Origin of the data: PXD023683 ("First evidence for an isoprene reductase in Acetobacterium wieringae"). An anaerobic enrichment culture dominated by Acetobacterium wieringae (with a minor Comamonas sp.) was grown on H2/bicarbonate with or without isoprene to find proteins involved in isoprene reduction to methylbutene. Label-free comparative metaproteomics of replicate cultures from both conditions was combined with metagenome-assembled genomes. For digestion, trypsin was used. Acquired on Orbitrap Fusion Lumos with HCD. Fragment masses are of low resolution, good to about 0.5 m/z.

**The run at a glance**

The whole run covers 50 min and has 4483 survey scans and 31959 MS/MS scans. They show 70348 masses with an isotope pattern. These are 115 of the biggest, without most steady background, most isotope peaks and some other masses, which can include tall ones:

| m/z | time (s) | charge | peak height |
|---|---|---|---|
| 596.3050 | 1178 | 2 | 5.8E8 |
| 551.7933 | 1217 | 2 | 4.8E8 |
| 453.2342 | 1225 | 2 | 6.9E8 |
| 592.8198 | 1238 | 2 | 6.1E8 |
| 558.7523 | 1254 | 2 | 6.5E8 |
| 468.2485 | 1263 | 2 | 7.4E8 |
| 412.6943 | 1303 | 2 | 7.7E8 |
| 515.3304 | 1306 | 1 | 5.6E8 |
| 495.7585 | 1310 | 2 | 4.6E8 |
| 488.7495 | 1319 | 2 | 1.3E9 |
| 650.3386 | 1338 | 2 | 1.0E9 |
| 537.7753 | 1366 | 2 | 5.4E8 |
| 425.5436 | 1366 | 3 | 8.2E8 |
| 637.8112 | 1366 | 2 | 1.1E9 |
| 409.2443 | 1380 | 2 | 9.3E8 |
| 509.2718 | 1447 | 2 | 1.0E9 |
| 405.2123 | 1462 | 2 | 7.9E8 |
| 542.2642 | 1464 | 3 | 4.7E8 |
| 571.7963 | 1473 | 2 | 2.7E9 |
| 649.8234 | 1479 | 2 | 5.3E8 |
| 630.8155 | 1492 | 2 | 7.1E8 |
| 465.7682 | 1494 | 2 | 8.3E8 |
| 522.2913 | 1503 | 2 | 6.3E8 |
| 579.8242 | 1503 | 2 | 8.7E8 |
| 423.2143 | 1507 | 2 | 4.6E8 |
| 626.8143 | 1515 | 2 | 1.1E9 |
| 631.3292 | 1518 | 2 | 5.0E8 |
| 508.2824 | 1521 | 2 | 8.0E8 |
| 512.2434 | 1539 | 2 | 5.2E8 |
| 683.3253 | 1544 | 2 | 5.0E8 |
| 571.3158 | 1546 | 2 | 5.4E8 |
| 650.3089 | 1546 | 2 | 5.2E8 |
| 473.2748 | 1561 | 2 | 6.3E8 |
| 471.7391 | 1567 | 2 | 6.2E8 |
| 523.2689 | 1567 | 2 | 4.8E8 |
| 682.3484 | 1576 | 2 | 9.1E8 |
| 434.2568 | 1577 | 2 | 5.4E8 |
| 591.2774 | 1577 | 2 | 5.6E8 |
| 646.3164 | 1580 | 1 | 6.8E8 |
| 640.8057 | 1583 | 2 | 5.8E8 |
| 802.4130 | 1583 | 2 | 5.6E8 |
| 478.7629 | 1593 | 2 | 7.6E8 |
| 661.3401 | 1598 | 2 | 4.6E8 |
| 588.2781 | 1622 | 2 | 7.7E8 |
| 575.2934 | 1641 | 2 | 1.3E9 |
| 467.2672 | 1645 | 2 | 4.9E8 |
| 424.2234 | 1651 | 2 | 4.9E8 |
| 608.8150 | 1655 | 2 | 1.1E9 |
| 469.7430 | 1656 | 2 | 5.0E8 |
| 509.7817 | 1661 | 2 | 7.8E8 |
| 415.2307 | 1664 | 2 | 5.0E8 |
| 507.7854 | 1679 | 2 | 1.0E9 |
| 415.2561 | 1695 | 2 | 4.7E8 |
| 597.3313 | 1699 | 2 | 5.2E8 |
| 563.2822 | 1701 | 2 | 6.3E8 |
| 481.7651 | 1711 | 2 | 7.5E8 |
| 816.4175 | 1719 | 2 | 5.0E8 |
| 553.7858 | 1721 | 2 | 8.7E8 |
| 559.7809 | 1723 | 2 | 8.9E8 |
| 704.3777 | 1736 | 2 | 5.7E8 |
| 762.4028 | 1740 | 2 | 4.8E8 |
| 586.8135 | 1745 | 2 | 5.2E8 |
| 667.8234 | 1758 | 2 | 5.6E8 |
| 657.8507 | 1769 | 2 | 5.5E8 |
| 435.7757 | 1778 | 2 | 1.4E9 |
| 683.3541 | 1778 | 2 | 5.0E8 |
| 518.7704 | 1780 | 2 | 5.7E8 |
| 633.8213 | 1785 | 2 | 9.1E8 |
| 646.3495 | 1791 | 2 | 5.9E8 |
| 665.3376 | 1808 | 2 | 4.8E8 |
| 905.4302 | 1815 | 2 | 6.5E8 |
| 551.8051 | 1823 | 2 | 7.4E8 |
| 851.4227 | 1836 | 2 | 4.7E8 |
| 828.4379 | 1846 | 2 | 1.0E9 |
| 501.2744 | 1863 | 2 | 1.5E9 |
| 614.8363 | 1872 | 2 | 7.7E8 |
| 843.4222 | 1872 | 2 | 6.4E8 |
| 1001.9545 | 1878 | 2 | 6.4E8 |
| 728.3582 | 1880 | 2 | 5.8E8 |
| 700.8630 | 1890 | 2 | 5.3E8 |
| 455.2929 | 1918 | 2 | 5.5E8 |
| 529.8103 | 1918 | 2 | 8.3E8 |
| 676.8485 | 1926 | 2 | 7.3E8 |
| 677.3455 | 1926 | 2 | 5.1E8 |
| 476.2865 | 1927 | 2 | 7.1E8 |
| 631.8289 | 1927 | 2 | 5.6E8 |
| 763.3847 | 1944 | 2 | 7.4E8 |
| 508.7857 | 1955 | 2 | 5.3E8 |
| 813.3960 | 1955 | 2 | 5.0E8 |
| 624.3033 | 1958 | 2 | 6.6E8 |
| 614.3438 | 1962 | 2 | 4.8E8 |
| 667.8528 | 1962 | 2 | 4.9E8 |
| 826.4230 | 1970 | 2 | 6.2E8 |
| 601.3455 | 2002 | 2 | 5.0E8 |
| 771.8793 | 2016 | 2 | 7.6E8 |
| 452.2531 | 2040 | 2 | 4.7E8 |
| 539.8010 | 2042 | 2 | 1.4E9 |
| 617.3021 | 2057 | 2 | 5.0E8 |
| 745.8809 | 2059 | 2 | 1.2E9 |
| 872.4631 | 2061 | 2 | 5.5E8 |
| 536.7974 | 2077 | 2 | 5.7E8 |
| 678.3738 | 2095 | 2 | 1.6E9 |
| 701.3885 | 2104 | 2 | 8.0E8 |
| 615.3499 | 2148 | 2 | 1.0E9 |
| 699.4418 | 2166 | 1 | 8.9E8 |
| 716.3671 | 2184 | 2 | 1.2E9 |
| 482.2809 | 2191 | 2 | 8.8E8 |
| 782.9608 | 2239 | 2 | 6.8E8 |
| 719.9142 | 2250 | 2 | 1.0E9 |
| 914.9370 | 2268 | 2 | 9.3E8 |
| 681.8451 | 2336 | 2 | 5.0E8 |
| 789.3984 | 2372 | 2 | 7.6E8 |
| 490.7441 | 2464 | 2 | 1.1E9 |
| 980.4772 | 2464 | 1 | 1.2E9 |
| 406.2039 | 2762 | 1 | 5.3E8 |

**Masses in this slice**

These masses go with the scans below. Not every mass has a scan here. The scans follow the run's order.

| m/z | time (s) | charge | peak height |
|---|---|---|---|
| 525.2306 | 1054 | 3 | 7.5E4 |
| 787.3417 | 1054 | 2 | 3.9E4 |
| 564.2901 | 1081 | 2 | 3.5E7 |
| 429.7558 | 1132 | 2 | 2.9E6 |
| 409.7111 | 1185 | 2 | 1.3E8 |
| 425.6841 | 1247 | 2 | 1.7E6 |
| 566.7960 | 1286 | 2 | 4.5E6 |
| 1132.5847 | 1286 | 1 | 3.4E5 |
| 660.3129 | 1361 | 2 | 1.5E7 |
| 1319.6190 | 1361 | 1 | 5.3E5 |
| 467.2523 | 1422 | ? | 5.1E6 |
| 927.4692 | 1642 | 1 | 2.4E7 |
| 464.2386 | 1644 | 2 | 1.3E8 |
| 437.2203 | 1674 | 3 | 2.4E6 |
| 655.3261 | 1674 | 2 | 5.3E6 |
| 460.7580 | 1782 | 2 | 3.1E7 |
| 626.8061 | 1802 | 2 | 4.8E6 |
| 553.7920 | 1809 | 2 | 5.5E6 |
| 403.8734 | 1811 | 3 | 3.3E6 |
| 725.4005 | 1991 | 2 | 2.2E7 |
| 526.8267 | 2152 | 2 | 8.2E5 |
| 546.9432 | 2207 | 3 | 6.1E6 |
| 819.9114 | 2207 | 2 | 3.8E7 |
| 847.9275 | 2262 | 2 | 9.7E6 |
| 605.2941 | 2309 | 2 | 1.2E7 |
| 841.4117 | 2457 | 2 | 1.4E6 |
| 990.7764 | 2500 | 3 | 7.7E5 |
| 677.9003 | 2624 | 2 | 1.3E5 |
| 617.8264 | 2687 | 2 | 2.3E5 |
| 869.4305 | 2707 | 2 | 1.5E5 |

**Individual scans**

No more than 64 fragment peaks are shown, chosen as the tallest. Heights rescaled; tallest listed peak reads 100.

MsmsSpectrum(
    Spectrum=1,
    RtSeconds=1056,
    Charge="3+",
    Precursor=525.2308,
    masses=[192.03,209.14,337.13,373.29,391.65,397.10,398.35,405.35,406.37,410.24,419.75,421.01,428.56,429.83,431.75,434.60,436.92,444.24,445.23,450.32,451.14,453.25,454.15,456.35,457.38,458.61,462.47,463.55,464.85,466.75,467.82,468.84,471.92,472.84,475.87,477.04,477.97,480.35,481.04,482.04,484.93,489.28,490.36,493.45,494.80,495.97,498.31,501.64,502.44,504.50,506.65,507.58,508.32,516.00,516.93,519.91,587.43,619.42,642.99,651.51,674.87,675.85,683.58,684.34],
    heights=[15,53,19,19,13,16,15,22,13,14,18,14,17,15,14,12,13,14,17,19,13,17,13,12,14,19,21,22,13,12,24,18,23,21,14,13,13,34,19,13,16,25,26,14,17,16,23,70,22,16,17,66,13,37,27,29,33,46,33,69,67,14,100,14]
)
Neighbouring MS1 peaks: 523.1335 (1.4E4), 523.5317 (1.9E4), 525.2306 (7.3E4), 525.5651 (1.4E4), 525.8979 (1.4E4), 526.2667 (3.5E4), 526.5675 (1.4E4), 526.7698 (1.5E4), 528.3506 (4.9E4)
Marked peaks:
405.35 y6^2
519.91 y8^2 +ND
619.42 y10^2 +AQ
683.58 y11^2 +Q
501.64 y12^3 +H
209.14 b2 +AH
337.13 b3 +Q
Putative peptide: AHQAQNDTDDM(+15.99)RR 0.98

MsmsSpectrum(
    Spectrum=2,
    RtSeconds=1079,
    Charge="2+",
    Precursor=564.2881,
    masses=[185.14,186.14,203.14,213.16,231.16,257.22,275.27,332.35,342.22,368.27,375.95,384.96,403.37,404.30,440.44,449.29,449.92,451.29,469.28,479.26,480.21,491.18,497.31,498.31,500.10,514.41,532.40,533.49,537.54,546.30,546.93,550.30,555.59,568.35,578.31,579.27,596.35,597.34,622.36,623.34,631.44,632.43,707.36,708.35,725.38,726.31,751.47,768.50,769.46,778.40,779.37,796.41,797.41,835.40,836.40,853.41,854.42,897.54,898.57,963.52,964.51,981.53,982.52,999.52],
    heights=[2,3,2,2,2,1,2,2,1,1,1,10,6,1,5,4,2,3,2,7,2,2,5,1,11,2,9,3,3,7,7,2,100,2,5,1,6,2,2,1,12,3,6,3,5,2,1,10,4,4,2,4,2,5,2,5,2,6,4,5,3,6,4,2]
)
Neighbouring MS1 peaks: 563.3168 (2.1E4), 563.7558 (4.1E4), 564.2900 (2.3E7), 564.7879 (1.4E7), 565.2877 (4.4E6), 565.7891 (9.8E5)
Marked peaks:
275.27 y2 +KK
403.37 y4 +AG
532.40 y5 +E
631.44 y6 +V
768.50 y7 +H
384.96 y7^2
897.54 y8 +E
449.29 y8^2
500.10 y9^2 +T
497.31 b4
596.35 b5 +V
725.38 b6 +E
796.41 b7 +A
853.41 b8 +G
213.16 b2-H2O
479.26 b4-H2O
578.31 b5-H2O
707.36 b6-H2O
778.40 b7-H2O
835.40 b8-H2O
963.52 b9-H2O
555.59 p-H2O^2
404.30 y4+i
480.21 b4-H2O+i
498.31 b4+i
533.49 y5+i
579.27 b5-H2O+i
597.34 b5+i
632.43 y6+i
708.35 b6-H2O+i
726.31 b6+i
769.46 y7+i
779.37 b7-H2O+i
797.41 b7+i
836.40 b8-H2O+i
854.42 b8+i
898.57 y8+i
Putative peptide: ETEHVEAGKK 0.99

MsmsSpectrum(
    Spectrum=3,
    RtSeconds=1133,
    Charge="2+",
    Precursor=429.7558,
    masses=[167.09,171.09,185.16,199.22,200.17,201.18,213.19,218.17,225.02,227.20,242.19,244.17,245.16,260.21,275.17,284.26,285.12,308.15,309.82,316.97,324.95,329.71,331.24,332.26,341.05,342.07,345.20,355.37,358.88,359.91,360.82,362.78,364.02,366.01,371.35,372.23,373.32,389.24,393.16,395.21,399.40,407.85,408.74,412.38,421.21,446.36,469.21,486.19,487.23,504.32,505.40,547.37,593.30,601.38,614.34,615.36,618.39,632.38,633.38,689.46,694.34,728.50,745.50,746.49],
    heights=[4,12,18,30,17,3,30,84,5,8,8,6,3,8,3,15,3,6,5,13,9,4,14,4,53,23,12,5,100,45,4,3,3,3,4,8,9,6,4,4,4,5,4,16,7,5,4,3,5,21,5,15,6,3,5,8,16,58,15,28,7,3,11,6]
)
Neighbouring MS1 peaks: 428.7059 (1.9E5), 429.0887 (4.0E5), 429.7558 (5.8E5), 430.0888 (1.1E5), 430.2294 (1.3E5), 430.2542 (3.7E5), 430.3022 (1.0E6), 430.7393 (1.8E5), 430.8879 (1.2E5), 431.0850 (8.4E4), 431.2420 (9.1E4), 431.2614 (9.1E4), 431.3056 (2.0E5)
Marked peaks:
728.50 y6
694.34 b6-H2O
372.23 b3 or y3
615.36 y5 or b5
Putative peptide: (+43.01)-SLKDKPK 0.35; LGLSVNKAG 0.25; other 0.40

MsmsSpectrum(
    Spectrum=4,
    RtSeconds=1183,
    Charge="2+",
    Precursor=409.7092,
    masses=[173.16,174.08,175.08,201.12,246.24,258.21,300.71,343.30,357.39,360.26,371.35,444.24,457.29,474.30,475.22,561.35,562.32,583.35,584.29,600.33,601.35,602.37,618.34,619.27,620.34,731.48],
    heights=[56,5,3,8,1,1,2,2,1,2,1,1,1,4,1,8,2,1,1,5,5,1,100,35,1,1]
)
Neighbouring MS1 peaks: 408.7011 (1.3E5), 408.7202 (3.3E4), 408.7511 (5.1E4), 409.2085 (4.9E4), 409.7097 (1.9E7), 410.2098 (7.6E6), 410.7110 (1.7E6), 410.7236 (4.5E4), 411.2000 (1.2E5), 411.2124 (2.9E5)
Marked peaks:
246.24 y2 +AR
360.26 y3 +N
474.30 y4 +N
561.35 y5 +S
618.34 y6 +G
201.12 b2 +SL
600.33 y6-H2O
601.35 y6-NH3
173.16 a2
475.22 y4+i
562.32 y5+i
602.37 y6-NH3+i
619.27 y6+i
Putative peptide: SLGSNNAR 0.99

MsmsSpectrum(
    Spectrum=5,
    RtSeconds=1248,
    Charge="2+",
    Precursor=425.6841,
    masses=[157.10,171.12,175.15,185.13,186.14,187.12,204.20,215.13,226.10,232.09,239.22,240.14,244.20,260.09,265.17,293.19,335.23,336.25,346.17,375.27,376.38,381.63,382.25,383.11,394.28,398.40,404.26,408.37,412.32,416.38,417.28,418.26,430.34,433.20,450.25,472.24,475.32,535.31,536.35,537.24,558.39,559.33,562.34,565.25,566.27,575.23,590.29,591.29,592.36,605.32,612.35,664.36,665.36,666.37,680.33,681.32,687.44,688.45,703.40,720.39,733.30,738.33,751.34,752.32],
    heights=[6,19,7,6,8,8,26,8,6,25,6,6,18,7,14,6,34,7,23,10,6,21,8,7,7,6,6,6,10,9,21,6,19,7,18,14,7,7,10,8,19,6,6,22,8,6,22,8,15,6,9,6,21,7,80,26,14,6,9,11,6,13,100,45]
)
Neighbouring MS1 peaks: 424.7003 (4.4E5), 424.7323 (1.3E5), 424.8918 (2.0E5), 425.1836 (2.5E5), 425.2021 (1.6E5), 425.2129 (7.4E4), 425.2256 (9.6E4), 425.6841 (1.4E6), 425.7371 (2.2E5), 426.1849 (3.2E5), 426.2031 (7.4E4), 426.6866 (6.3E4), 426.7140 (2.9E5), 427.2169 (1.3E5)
Marked peaks:
204.20 y2 +GK
335.23 y3 +M
450.25 y4 +D
565.25 y5 +D
680.33 y6 +D
751.34 y7 +A
171.12 b2 +VA
186.14 y2-H2O
187.12 y2-NH3
433.20 y4-NH3
733.30 y7-H2O
566.27 y5+i
681.32 y6+i
752.32 y7+i
Putative peptide: VADDDMGK 0.99

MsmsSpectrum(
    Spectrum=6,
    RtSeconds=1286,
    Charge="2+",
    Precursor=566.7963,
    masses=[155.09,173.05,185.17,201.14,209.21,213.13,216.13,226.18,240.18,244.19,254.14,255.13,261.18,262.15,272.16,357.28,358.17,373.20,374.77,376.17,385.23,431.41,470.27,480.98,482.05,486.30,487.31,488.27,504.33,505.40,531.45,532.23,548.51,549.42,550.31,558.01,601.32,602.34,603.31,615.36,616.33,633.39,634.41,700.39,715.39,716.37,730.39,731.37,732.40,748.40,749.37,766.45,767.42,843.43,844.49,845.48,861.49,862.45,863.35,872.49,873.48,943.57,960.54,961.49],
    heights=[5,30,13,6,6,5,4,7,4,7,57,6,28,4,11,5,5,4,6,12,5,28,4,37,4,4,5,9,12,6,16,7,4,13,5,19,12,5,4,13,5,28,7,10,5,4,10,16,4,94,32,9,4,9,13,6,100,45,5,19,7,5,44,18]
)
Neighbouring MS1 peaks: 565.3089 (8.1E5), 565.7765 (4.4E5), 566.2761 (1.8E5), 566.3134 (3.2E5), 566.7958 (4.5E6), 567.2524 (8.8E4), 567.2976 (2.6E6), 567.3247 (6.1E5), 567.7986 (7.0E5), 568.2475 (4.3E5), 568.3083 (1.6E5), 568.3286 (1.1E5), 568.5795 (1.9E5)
Marked peaks:
261.18 y2 +NK
376.17 y3 +D
504.33 y4 +K
633.39 y5 +E
748.40 y6 +D
374.77 y6^2
861.49 y7 +I
431.41 y7^2
960.54 y8 +V
480.98 y8^2
531.45 y9^2 +T
173.05 b2 +AT
272.16 b3 +V
385.23 b4 +I
872.49 b8
486.30 y4-H2O
487.31 y4-NH3
615.36 y5-H2O
730.39 y6-H2O
731.37 y6-NH3
843.43 y7-H2O
943.57 y8-NH3
155.09 b2-H2O
254.14 b3-H2O
357.28 a4
601.32 a6
844.49 y7-NH3 or a8
558.01 p-H2O^2
634.41 y5+i
732.40 y6-NH3+i
749.37 y6+i
862.45 y7+i
873.48 b8+i
961.49 y8+i
Putative peptide: ATVIDEKDNK 0.99

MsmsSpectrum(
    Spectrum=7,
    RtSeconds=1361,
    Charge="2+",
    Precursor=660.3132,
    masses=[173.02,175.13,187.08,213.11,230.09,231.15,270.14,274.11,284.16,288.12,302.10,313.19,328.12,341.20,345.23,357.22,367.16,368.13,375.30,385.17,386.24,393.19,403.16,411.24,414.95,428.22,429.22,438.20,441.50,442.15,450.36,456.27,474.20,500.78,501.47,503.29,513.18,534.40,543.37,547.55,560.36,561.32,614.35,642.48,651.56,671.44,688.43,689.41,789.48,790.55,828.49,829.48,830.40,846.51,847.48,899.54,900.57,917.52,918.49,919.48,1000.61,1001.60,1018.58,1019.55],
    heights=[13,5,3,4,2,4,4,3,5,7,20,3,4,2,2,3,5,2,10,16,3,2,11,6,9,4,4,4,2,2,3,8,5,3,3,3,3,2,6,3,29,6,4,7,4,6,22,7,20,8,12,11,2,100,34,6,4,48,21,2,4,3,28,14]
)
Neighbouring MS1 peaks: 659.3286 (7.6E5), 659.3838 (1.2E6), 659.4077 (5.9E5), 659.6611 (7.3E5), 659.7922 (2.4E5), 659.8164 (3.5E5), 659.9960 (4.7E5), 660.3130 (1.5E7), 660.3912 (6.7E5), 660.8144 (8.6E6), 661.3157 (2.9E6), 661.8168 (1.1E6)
Marked peaks:
175.13 y1 +R
288.12 y2 +L
375.30 y3 +S
503.29 y4 +Q
560.36 y5 +G
688.43 y6 +Q
789.48 y7 +T
846.51 y8 +G
917.52 y9 +A
1018.58 y10 +T
173.02 b2 +DG
302.10 b3 +E
403.16 b4 +T
474.20 b5 +A
270.14 y2-H2O
357.22 y3-H2O
543.37 y5-NH3
671.44 y6-NH3
828.49 y8-H2O
414.95 y8-H2O^2
899.54 y9-H2O
1000.61 y10-H2O
284.16 b3-H2O
385.17 b4-H2O
456.27 b5-H2O
513.18 b6-H2O
614.35 b7-H2O
274.11 a3
386.24 b4-H2O+i
561.32 y5+i
689.41 y6+i
790.55 y7+i
847.48 y8+i
918.49 y9+i
1019.55 y10+i
Putative peptide: DGETAGTQGQSLR 0.99

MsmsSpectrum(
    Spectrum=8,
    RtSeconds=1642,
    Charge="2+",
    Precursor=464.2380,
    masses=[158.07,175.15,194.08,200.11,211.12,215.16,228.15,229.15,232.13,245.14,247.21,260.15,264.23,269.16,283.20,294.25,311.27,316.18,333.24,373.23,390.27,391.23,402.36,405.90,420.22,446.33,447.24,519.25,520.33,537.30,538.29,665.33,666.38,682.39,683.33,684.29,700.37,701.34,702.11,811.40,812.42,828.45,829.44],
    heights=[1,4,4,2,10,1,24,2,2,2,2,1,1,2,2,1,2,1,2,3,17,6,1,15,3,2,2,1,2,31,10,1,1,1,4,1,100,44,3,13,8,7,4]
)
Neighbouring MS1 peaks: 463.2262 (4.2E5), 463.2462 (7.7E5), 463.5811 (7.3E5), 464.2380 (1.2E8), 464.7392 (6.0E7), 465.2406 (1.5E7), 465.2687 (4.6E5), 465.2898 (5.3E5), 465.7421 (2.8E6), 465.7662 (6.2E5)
Marked peaks:
175.15 y1 +R
232.13 y2 +G
333.24 y3 +T
390.27 y4 +G
537.30 y5 +F
269.16 y5^2
700.37 y6 +Y
828.45 y7 +Q
228.15 b2 +VQ
391.23 b3 +Y
683.33 y6-NH3
811.40 y7-NH3
405.90 y7-H2O^2
211.12 b2-NH3
684.29 y6-NH3+i
701.34 y6+i
812.42 y7-NH3+i
829.44 y7+i
Putative peptide: VQYFGTGR 0.99

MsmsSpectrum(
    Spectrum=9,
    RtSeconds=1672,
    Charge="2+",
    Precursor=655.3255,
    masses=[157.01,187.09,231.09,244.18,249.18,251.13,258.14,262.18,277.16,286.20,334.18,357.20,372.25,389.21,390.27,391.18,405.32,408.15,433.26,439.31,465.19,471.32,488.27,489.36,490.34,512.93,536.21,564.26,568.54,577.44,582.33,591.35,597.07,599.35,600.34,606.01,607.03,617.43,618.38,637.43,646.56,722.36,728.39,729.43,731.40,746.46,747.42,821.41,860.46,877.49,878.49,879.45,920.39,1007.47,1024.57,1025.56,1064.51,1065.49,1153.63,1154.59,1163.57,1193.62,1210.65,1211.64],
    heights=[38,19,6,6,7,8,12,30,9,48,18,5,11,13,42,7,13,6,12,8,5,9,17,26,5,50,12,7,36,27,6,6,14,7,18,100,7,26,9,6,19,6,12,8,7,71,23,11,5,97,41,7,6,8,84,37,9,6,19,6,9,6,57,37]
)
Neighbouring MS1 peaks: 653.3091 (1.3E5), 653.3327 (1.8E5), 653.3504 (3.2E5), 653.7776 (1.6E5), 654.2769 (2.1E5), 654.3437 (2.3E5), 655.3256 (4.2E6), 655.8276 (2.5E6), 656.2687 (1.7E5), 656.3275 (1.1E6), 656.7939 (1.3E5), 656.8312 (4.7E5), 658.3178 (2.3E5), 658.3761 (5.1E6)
Marked peaks:
262.18 y2 +DK
390.27 y3 +K
489.36 y4 +V
617.43 y5 +Q
746.46 y6 +E
877.49 y7 +M
439.31 y7^2
1024.57 y8 +F
512.93 y8^2
1153.63 y9 +E
577.44 y9^2
1210.65 y10 +G
606.01 y10^2
157.01 b2 +VG
286.20 b3 +E
433.26 b4 +F
564.26 b5 +M
821.41 b7 +EQ
920.39 b8 +V
1163.57 b10 +KD
582.33 b10^2
244.18 y2-H2O
372.25 y3-H2O
471.32 y4-H2O
599.35 y5-H2O
600.34 y5-NH3
728.39 y6-H2O
860.46 y7-NH3
1007.47 y8-NH3
1193.62 y10-NH3
597.07 y10-H2O^2
258.14 a3
405.32 a4
646.56 p-H2O^2
391.18 y3+i
490.34 y4+i
618.38 y5+i
747.42 y6+i
878.49 y7+i
1025.56 y8+i
1154.59 y9+i
1211.64 y10+i
Putative peptide: VGEFMEQVKDK 0.99

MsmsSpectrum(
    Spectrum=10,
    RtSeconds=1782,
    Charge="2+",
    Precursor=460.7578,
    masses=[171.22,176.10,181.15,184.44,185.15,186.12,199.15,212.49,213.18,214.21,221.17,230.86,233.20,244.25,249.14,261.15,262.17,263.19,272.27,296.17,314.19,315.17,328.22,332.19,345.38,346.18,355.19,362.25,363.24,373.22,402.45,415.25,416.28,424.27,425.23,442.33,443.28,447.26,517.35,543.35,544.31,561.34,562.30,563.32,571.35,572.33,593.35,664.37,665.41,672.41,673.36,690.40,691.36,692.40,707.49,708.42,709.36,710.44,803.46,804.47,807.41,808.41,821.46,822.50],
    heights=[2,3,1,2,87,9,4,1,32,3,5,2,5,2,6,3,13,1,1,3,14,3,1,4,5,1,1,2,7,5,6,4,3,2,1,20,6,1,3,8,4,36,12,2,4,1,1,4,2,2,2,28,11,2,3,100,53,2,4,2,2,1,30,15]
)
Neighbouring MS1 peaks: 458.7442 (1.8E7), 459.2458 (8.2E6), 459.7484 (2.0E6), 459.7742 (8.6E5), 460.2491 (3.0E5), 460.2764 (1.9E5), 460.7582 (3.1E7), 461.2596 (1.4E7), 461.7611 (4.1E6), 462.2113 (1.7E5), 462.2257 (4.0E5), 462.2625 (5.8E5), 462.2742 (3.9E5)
Marked peaks: none made
Putative peptide: none found

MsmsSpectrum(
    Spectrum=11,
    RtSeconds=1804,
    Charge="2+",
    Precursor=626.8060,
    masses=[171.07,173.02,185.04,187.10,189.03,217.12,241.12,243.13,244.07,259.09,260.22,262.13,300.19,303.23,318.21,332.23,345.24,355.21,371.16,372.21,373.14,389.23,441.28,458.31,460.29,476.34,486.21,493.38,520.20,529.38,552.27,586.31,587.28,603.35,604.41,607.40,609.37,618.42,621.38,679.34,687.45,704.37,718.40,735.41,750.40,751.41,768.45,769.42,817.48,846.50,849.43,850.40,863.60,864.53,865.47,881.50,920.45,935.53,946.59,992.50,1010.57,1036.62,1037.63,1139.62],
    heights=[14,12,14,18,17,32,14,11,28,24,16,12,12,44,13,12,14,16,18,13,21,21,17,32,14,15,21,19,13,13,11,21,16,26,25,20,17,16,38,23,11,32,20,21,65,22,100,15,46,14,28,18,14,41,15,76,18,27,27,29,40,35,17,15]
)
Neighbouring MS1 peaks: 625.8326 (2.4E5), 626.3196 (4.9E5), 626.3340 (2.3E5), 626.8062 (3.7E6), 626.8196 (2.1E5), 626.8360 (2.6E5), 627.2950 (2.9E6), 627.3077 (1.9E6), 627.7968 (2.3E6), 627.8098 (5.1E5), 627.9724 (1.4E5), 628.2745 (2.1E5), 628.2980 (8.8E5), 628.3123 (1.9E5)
Marked peaks:
260.22 y2 +IK
460.29 y4 +AE
607.40 y5 +F
735.41 y6 +Q
864.53 y7 +E
935.53 y8 +A
1036.62 y9 +T
217.12 b2 +TD
318.21 b3 +T
718.40 y6-NH3
300.19 b3-H2O
371.16 b4-H2O
389.23 b4 or y3
846.50 y7-H2O or b8-H2O
865.47 y7+i
1037.63 y9+i
Putative peptide: TDTAEQFAEIK 0.99

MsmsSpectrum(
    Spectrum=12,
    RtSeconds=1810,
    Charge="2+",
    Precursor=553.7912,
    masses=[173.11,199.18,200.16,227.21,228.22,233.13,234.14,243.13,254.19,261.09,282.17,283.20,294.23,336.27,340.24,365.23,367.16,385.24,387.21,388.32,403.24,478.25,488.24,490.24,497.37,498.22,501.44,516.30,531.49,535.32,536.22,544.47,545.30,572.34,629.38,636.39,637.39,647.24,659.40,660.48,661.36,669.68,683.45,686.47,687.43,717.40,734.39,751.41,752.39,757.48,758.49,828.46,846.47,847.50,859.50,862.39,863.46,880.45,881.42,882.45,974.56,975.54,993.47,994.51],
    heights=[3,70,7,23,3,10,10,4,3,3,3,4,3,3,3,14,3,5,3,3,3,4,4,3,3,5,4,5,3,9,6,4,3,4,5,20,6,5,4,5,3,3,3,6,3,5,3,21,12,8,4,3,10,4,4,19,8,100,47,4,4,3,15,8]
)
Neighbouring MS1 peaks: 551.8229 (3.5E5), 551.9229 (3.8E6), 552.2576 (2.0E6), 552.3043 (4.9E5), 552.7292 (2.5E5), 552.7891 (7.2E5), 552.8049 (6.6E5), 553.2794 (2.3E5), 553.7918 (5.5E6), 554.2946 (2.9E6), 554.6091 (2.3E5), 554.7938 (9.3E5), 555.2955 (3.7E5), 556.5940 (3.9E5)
Marked peaks:
234.14 y2 +SK
365.23 y3 +M
478.25 y4 +L
535.32 y5 +G
636.39 y6 +T
751.41 y7 +D
880.45 y8 +E
993.47 y9 +I
227.21 b2 +LI
572.34 b5 +EDT
629.38 b6 +G
734.39 y7-NH3
862.39 y8-H2O
199.18 a2
637.39 y6+i
752.39 y7+i
881.42 y8+i
994.51 y9+i
Putative peptide: LIEDTGLMSK 0.99

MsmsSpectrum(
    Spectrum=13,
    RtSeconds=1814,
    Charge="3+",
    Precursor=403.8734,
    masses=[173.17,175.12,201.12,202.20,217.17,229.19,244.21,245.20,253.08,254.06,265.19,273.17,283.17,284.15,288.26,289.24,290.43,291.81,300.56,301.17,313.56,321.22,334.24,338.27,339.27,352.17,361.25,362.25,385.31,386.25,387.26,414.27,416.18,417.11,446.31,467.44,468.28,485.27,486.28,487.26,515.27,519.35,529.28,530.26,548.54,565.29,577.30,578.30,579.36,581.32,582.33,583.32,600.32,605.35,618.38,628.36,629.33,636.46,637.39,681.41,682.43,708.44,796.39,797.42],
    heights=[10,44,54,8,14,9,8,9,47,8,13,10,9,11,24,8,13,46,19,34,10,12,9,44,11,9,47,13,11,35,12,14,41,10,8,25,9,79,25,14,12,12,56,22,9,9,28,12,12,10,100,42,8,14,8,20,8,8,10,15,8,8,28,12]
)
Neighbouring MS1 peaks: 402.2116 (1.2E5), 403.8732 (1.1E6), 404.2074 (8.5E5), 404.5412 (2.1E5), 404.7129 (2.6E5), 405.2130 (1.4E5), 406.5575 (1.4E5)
Marked peaks:
175.12 y1 +R
338.27 y2 +Y
485.27 y3 +F
582.33 y4 +P
291.81 y4^2
681.41 y5 +V
796.39 y6 +D
467.44 y7^2 +H
414.27 b3 +IYH
529.28 b4 +D
265.19 b4^2
628.36 b5 +V
321.22 y2-NH3
386.25 a3
486.28 y3+i
530.26 b4+i
583.32 y4+i
629.33 b5+i
682.43 y5+i
797.42 y6+i
Putative peptide: IYHDVPFYR 0.99

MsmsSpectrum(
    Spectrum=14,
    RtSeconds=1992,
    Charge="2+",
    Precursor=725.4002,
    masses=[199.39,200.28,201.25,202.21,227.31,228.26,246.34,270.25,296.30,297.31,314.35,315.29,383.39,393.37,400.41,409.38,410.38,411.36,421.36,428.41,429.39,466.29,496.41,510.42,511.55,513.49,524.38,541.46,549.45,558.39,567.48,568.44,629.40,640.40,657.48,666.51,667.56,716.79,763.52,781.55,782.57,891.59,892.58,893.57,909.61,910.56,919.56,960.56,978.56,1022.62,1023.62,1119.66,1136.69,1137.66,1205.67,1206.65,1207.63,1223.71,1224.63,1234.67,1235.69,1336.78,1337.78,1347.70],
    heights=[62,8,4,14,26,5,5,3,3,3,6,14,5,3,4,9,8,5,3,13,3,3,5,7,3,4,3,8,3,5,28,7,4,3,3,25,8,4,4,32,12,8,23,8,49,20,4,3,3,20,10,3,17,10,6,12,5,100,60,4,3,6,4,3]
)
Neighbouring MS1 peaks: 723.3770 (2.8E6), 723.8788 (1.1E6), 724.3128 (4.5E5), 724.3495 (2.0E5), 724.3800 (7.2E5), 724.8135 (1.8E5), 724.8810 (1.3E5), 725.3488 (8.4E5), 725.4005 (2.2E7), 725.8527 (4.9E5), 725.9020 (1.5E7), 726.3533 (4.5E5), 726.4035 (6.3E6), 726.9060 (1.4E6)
Marked peaks:
246.34 y2 +VK
409.38 y3 +Y
510.42 y4 +T
567.48 y5 +G
666.51 y6 +V
781.55 y7 +D
909.61 y8 +Q
1022.62 y9 +I
1136.69 y10 +N
1223.71 y11 +S
1336.78 y12 +I
227.31 b2 +II
314.35 b3 +S
428.41 b4 +N
541.46 b5 +I
549.45 y5-H2O
763.52 y7-H2O
891.59 y8-H2O
892.58 y8-NH3
1119.66 y10-NH3
1205.67 y11-H2O
1206.65 y11-NH3
296.30 b3-H2O
524.38 b5-NH3
199.39 a2
400.41 a4
513.49 a5
429.39 b4+i
511.55 y4+i
568.44 y5+i
667.56 y6+i
782.57 y7+i
893.57 y8-NH3+i
910.56 y8+i
1137.66 y10+i
1207.63 y11-NH3+i
1224.63 y11+i
1337.78 y12+i
Putative peptide: IISNIQDVGTYVK 0.99

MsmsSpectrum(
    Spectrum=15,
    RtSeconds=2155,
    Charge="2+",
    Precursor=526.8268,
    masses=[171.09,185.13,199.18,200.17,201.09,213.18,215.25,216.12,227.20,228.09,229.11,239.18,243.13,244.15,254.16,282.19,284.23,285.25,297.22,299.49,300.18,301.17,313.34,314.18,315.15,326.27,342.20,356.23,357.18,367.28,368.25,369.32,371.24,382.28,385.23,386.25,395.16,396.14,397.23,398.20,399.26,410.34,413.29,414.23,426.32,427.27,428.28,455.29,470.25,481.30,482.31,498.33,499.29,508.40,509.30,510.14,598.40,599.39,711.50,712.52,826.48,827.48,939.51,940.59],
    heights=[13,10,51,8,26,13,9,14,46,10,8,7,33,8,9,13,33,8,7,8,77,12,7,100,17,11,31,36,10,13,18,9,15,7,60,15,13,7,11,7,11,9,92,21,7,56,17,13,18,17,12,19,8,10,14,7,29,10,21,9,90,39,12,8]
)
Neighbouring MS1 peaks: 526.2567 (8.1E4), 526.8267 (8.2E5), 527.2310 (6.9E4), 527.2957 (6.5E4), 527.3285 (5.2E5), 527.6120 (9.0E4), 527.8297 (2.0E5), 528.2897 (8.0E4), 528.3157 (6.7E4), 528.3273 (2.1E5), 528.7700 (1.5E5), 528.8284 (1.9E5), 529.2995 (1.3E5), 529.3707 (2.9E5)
Marked peaks:
371.24 y3 +PVR
598.40 y5 +QV
300.18 y5^2
711.50 y6 +I
356.23 y6^2
826.48 y7 +D
939.51 y8 +L
227.20 b2 +LL
342.20 b3 +D
455.29 b4 +I
199.18 a2
314.18 a3
470.25 y4 or y8^2
599.39 y5+i
712.52 y6+i
827.48 y7+i
940.59 y8+i
Putative peptide: LLDIQVPVR 0.90

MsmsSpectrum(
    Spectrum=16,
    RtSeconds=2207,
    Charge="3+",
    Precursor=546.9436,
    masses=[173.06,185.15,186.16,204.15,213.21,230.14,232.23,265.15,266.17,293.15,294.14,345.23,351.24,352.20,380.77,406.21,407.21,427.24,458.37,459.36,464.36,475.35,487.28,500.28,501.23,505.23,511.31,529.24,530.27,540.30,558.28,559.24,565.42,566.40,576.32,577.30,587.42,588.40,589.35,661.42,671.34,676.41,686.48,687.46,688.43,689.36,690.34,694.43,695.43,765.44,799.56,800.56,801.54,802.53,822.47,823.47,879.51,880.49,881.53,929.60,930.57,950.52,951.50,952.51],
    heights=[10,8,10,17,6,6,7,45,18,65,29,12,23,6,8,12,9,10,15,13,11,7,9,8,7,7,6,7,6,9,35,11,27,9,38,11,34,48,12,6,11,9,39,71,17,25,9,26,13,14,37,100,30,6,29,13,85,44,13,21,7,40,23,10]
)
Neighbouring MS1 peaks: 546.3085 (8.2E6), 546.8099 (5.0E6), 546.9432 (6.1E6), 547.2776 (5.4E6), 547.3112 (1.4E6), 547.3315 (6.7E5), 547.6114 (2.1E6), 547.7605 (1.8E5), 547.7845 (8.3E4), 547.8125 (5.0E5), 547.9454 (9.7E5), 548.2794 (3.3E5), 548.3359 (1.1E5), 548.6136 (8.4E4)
Marked peaks:
204.15 y2 +GK
351.24 y3 +F
464.36 y4 +L
565.42 y5 +T
694.43 y6 +E
765.44 y7 +A
822.47 y8 +G
879.51 y9 +G
950.52 y10 +A
173.06 b2 +TA
230.14 b3 +G
505.23 b6 +MSG
576.32 b7 +A
689.36 b8 +I
380.77 b9^2 +A
588.40 b14^2
186.16 y2-H2O
676.41 y6-H2O
487.28 b6-H2O
558.28 b7-H2O
671.34 b8-H2O
661.42 a8
352.20 y3+i
559.24 b7-H2O+i
566.40 y5+i
577.30 b7+i
690.34 b8+i
695.43 y6+i
823.47 y8+i
880.49 y9+i
951.50 y10+i
Putative peptide: TAGMSGAIAGGAETLFGK 0.99

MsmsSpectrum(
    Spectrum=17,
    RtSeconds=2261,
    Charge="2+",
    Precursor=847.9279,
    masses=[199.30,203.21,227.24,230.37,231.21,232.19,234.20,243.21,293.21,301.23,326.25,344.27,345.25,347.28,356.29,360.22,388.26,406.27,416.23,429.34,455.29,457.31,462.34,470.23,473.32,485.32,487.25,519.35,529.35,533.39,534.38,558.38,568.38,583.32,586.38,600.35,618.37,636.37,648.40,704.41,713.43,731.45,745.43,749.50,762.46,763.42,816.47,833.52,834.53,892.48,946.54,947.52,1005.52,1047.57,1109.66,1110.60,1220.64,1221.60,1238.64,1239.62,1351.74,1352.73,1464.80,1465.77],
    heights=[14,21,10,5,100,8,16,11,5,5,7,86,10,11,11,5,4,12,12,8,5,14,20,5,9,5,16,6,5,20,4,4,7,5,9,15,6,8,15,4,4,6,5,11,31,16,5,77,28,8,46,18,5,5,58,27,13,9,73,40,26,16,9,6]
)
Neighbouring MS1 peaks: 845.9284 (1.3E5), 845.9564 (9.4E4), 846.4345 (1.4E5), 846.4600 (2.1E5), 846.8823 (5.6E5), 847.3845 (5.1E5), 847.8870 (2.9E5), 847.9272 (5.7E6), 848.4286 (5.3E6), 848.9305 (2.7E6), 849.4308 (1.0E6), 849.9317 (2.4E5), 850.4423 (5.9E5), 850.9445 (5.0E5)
Marked peaks:
234.20 y2 +SK
347.28 y3 +I
462.34 y4 +D
533.39 y5 +A
648.40 y6 +D
762.46 y7 +N
833.52 y8 +A
946.54 y9 +I
1109.66 y10 +Y
1238.64 y11 +E
1351.74 y12 +I
1464.80 y13 +L
231.21 b2 +TE
344.27 b3 +L
457.31 b4 +I
586.38 b5 +E
749.50 b6 +Y
1047.57 b9 +IAN
745.43 y7-NH3
816.47 y8-NH3
1220.64 y11-H2O
326.25 b3-H2O
568.38 b5-H2O
731.45 b6-H2O
203.21 a2
429.34 a4
558.38 a5
534.38 y5+i
763.42 y7+i
834.53 y8+i
947.52 y9+i
1110.60 y10+i
1239.62 y11+i
1352.73 y12+i
1465.77 y13+i
Putative peptide: TELIEYIANDADISK 0.99

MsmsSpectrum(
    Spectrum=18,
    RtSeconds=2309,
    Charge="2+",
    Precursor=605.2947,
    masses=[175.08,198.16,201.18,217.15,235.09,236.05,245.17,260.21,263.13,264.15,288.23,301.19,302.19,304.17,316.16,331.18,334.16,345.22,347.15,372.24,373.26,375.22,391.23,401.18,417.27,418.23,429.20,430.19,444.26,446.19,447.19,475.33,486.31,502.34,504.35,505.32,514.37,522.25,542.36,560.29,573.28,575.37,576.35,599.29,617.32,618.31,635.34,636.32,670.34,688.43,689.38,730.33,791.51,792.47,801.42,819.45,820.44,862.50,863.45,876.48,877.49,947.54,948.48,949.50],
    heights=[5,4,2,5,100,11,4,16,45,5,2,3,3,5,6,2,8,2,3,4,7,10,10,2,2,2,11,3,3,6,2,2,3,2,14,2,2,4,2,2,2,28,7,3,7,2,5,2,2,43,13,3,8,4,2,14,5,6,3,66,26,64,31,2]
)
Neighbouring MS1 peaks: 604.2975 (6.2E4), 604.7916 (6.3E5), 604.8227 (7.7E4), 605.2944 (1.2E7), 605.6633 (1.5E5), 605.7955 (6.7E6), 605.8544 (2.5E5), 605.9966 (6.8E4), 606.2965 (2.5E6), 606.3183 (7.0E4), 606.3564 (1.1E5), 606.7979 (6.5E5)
Marked peaks:
260.21 y2 +IK
375.22 y3 +D
504.35 y4 +E
575.37 y5 +A
288.23 y5^2
688.43 y6 +L
819.45 y7 +M
876.48 y8 +G
947.54 y9 +A
263.13 b2 +DF
334.16 b3 +A
391.23 b4 +G
522.25 b5 +M
635.34 b6 +L
486.31 y4-H2O
670.34 y6-H2O
801.42 y7-H2O
245.17 b2-H2O
316.16 b3-H2O
373.26 b4-H2O
617.32 b6-H2O
235.09 a2
505.32 y4+i
576.35 y5+i
618.31 b6-H2O+i
636.32 b6+i
689.38 y6+i
820.44 y7+i
877.49 y8+i
948.48 y9+i
Putative peptide: DFAGMLAEDIK 0.99

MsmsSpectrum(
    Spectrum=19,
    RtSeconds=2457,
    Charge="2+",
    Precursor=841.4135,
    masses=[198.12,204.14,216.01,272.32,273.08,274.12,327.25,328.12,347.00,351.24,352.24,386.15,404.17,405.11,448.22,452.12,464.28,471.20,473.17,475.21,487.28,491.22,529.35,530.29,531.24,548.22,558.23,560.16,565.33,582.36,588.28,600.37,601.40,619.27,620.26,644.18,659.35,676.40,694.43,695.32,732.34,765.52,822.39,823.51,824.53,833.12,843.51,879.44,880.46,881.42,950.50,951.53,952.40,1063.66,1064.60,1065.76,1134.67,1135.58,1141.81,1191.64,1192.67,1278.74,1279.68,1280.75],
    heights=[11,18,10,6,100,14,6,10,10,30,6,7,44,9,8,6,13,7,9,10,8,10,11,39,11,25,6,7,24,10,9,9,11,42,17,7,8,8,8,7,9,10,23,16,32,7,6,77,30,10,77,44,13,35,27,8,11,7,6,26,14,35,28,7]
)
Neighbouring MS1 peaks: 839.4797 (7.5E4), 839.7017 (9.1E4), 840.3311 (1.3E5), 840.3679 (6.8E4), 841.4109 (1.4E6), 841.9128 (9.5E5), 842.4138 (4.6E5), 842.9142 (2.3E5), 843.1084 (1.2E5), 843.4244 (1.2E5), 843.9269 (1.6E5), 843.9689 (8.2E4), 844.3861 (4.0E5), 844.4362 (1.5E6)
Compared with scan 16, the neutral mass is about 43.00 Da heavier. Recurring here: that scan's y3, y4, y5, y6, y7, y8, y9 and y10. Shifted by that mass: that scan's b2 to 216.01, b3 to 273.08, b6 to 548.22, b7 to 619.27, b8 to 732.34.
Marked peaks:
204.14 y2 +GK
351.24 y3 +F
464.28 y4 +L
565.33 y5 +T
694.43 y6 +E
765.52 y7 +A
822.39 y8 +G
879.44 y9 +G
950.50 y10 +A
1063.66 y11 +I
1134.67 y12 +A
1191.64 y13 +G
1278.74 y14 +S
216.01 b2 +(+43.01)-TA
273.08 b3 +G
404.17 b4 +M
491.22 b5 +S
548.22 b6 +G
619.27 b7 +A
732.34 b8 +I
676.40 y6-H2O
198.12 b2-H2O
386.15 b4-H2O
473.17 b5-H2O
530.29 b6-H2O
352.24 y3+i
405.11 b4+i
531.24 b6-H2O+i
620.26 b7+i
823.51 y8+i
880.46 y9+i
951.53 y10+i
1064.60 y11+i
1135.58 y12+i
1192.67 y13+i
1279.68 y14+i
Putative peptide: (+43.01)-TAGMSGAIAGGAETLFGK 0.90

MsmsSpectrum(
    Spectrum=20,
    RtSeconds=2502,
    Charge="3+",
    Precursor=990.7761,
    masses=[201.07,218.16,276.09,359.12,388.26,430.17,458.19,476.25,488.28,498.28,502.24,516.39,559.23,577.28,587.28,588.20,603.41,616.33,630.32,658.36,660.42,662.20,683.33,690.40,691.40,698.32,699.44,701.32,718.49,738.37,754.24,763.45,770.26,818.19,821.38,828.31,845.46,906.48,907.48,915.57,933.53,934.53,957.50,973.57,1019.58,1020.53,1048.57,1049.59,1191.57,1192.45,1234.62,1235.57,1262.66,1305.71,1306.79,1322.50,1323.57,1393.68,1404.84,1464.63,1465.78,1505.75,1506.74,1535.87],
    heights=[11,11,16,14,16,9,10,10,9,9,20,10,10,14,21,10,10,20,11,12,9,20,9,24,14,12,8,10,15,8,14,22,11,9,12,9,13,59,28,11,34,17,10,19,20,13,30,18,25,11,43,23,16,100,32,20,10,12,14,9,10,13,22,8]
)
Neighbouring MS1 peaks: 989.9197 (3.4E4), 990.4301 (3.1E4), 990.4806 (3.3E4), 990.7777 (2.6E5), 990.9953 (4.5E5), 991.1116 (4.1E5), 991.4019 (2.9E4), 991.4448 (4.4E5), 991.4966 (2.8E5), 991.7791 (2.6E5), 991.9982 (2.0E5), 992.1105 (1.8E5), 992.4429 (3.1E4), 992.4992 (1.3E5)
Marked peaks:
218.16 y2 +AK
388.26 y4 +GI
516.39 y5 +Q
603.41 y6 +S
690.40 y7 +S
906.48 y9 +SE
1019.58 y10 +I
1262.66 y12 +DQ
1393.68 y13 +M
1464.63 y14 +A
1535.87 y15 +A
201.07 b2 +EA
587.28 b6
1191.57 b11
1322.50 b12 +M
1506.74 b14 +LA
698.32 b7-H2O
559.23 a6
588.20 b6+i
691.40 y7+i
907.48 y9+i
1020.53 y10+i
1192.45 b11+i
1323.57 b12+i
1465.78 y14+i
Putative peptide: EAQSGNEQMSEMLAAMDQISESSQGIAK 0.99

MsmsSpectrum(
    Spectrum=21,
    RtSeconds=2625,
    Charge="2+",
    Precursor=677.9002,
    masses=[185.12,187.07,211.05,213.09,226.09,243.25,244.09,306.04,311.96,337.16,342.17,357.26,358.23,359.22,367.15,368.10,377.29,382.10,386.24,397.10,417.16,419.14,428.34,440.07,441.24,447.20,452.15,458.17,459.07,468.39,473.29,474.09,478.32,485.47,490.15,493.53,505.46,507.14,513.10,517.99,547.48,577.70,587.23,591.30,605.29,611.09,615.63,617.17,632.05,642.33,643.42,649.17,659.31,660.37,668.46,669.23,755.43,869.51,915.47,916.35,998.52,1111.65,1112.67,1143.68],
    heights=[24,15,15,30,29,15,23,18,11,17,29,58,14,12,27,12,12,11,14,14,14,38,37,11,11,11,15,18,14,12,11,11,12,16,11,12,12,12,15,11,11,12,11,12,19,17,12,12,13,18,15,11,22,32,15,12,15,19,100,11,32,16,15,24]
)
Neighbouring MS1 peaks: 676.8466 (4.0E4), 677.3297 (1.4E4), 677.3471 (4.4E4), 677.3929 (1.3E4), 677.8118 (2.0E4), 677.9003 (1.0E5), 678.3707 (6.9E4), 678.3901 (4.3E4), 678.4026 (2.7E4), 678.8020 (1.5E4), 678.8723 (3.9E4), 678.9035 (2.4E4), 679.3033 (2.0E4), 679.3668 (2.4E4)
Marked peaks:
357.26 y3 +PIK
428.34 y4 +A
642.33 y6 +TL
755.43 y7 +L
869.51 y8 +N
998.52 y9 +E
1111.65 y10 +L
244.09 b2 +(+43.01)-TV
226.09 b2-H2O
458.17 a4
358.23 y3+i
Putative peptide: (+43.01)-TVLENLTLAPIK 0.55; other 0.45

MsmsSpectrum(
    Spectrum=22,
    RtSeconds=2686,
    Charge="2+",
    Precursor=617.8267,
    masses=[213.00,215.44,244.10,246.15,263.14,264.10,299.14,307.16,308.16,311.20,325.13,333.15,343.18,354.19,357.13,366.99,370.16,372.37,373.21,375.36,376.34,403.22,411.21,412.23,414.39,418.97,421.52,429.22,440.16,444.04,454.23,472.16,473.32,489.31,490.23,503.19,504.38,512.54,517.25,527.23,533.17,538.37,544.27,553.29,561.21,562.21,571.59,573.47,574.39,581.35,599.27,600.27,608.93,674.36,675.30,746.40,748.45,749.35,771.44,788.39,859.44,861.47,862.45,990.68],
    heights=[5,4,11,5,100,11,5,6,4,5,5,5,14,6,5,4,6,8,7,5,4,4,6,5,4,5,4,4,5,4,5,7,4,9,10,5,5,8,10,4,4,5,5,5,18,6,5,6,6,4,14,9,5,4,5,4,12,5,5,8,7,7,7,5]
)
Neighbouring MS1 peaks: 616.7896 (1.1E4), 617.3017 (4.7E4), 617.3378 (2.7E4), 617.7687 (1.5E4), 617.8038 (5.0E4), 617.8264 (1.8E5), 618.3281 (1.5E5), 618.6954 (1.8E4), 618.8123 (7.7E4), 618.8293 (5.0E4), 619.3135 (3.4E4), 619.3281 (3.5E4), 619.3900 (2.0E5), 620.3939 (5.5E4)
Marked peaks:
263.14 y2 +PF
504.38 y5 +GAI
244.10 b2 +NE
343.18 b3 +V
490.23 b4 +F
788.39 b8
859.44 b9 +A
429.22 y4-H2O
325.13 b3-H2O
472.16 b4-H2O
544.27 b5-NH3
771.44 b8-NH3
533.17 a5
561.21 b5 or y6
Putative peptide: NEVFAIGGAIPF 0.99

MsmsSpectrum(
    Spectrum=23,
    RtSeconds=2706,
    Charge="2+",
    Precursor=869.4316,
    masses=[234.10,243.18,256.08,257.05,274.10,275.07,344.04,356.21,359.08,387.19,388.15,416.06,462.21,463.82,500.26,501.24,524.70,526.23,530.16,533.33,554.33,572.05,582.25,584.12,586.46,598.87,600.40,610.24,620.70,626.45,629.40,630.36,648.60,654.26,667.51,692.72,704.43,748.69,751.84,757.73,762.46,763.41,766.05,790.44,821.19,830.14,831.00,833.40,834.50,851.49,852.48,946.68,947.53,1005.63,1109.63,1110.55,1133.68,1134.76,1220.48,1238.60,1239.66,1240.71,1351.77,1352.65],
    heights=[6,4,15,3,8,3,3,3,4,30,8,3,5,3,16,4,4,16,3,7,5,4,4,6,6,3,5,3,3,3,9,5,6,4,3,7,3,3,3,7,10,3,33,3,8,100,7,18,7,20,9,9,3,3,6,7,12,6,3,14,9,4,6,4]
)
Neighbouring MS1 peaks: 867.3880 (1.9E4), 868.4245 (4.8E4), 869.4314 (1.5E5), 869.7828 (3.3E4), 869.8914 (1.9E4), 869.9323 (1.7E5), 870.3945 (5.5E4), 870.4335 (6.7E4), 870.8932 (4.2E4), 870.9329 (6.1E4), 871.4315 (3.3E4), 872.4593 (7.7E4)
Against scan 17, the neutral mass is about 43.01 Da heavier. Recurring here: that scan's y4, y5, y7, y8, y9, y10, y11 and y12. Shifted by that mass: scan 17's b2 to 274.10, b3 to 387.19, b4 to 500.26, b5 to 629.40.
Marked peaks:
234.10 y2 +SK
462.21 y4 +DI
533.33 y5 +A
762.46 y7 +ND
833.40 y8 +A
946.68 y9 +I
1109.63 y10 +Y
1238.60 y11 +E
1351.77 y12 +I
274.10 b2 +(+43.01)-TE
387.19 b3 +L
500.26 b4 +I
629.40 b5 +E
256.08 b2-H2O
388.15 b3+i
501.24 b4+i
763.41 y7+i
834.50 y8+i
947.53 y9+i
1239.66 y11+i
1352.65 y12+i
Putative peptide: (+43.01)-TELIEYIANDADISK 0.90

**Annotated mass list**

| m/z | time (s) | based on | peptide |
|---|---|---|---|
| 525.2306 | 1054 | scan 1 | AHQAQNDTDDM(+15.99)RR |
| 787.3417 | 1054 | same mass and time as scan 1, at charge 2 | AHQAQNDTDDM(+15.99)RR |
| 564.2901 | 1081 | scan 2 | ETEHVEAGKK |
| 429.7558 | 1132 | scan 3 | (+43.01)-SLKDKPK (only a guess) |
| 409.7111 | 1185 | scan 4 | SLGSNNAR |
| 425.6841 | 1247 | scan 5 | VADDDMGK |
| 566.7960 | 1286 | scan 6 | ATVIDEKDNK |
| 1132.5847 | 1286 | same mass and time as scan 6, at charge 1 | ATVIDEKDNK |
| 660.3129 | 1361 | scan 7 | DGETAGTQGQSLR |
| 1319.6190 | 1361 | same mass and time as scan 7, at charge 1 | DGETAGTQGQSLR |
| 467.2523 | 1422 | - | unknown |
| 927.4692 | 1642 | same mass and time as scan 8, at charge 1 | VQYFGTGR |
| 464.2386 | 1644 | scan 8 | VQYFGTGR |
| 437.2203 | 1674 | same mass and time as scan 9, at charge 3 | VGEFMEQVKDK |
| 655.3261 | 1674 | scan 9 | VGEFMEQVKDK |
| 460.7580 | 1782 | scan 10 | unknown |
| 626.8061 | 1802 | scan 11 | TDTAEQFAEIK |
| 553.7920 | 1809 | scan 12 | LIEDTGLMSK |
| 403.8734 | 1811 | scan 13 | IYHDVPFYR |
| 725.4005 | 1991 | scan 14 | IISNIQDVGTYVK |
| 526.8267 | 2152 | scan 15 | LLDIQVPVR |
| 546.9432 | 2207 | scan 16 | TAGMSGAIAGGAETLFGK |
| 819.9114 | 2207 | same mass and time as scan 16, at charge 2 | TAGMSGAIAGGAETLFGK |
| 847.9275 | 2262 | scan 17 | TELIEYIANDADISK |
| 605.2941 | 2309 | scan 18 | DFAGMLAEDIK |
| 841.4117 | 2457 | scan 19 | (+43.01)-TAGMSGAIAGGAETLFGK |
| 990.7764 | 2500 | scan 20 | EAQSGNEQMSEMLAAMDQISESSQGIAK |
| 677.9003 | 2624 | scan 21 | (+43.01)-TVLENLTLAPIK (uncertain) |
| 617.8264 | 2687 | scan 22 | NEVFAIGGAIPF |
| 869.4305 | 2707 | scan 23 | (+43.01)-TELIEYIANDADISK |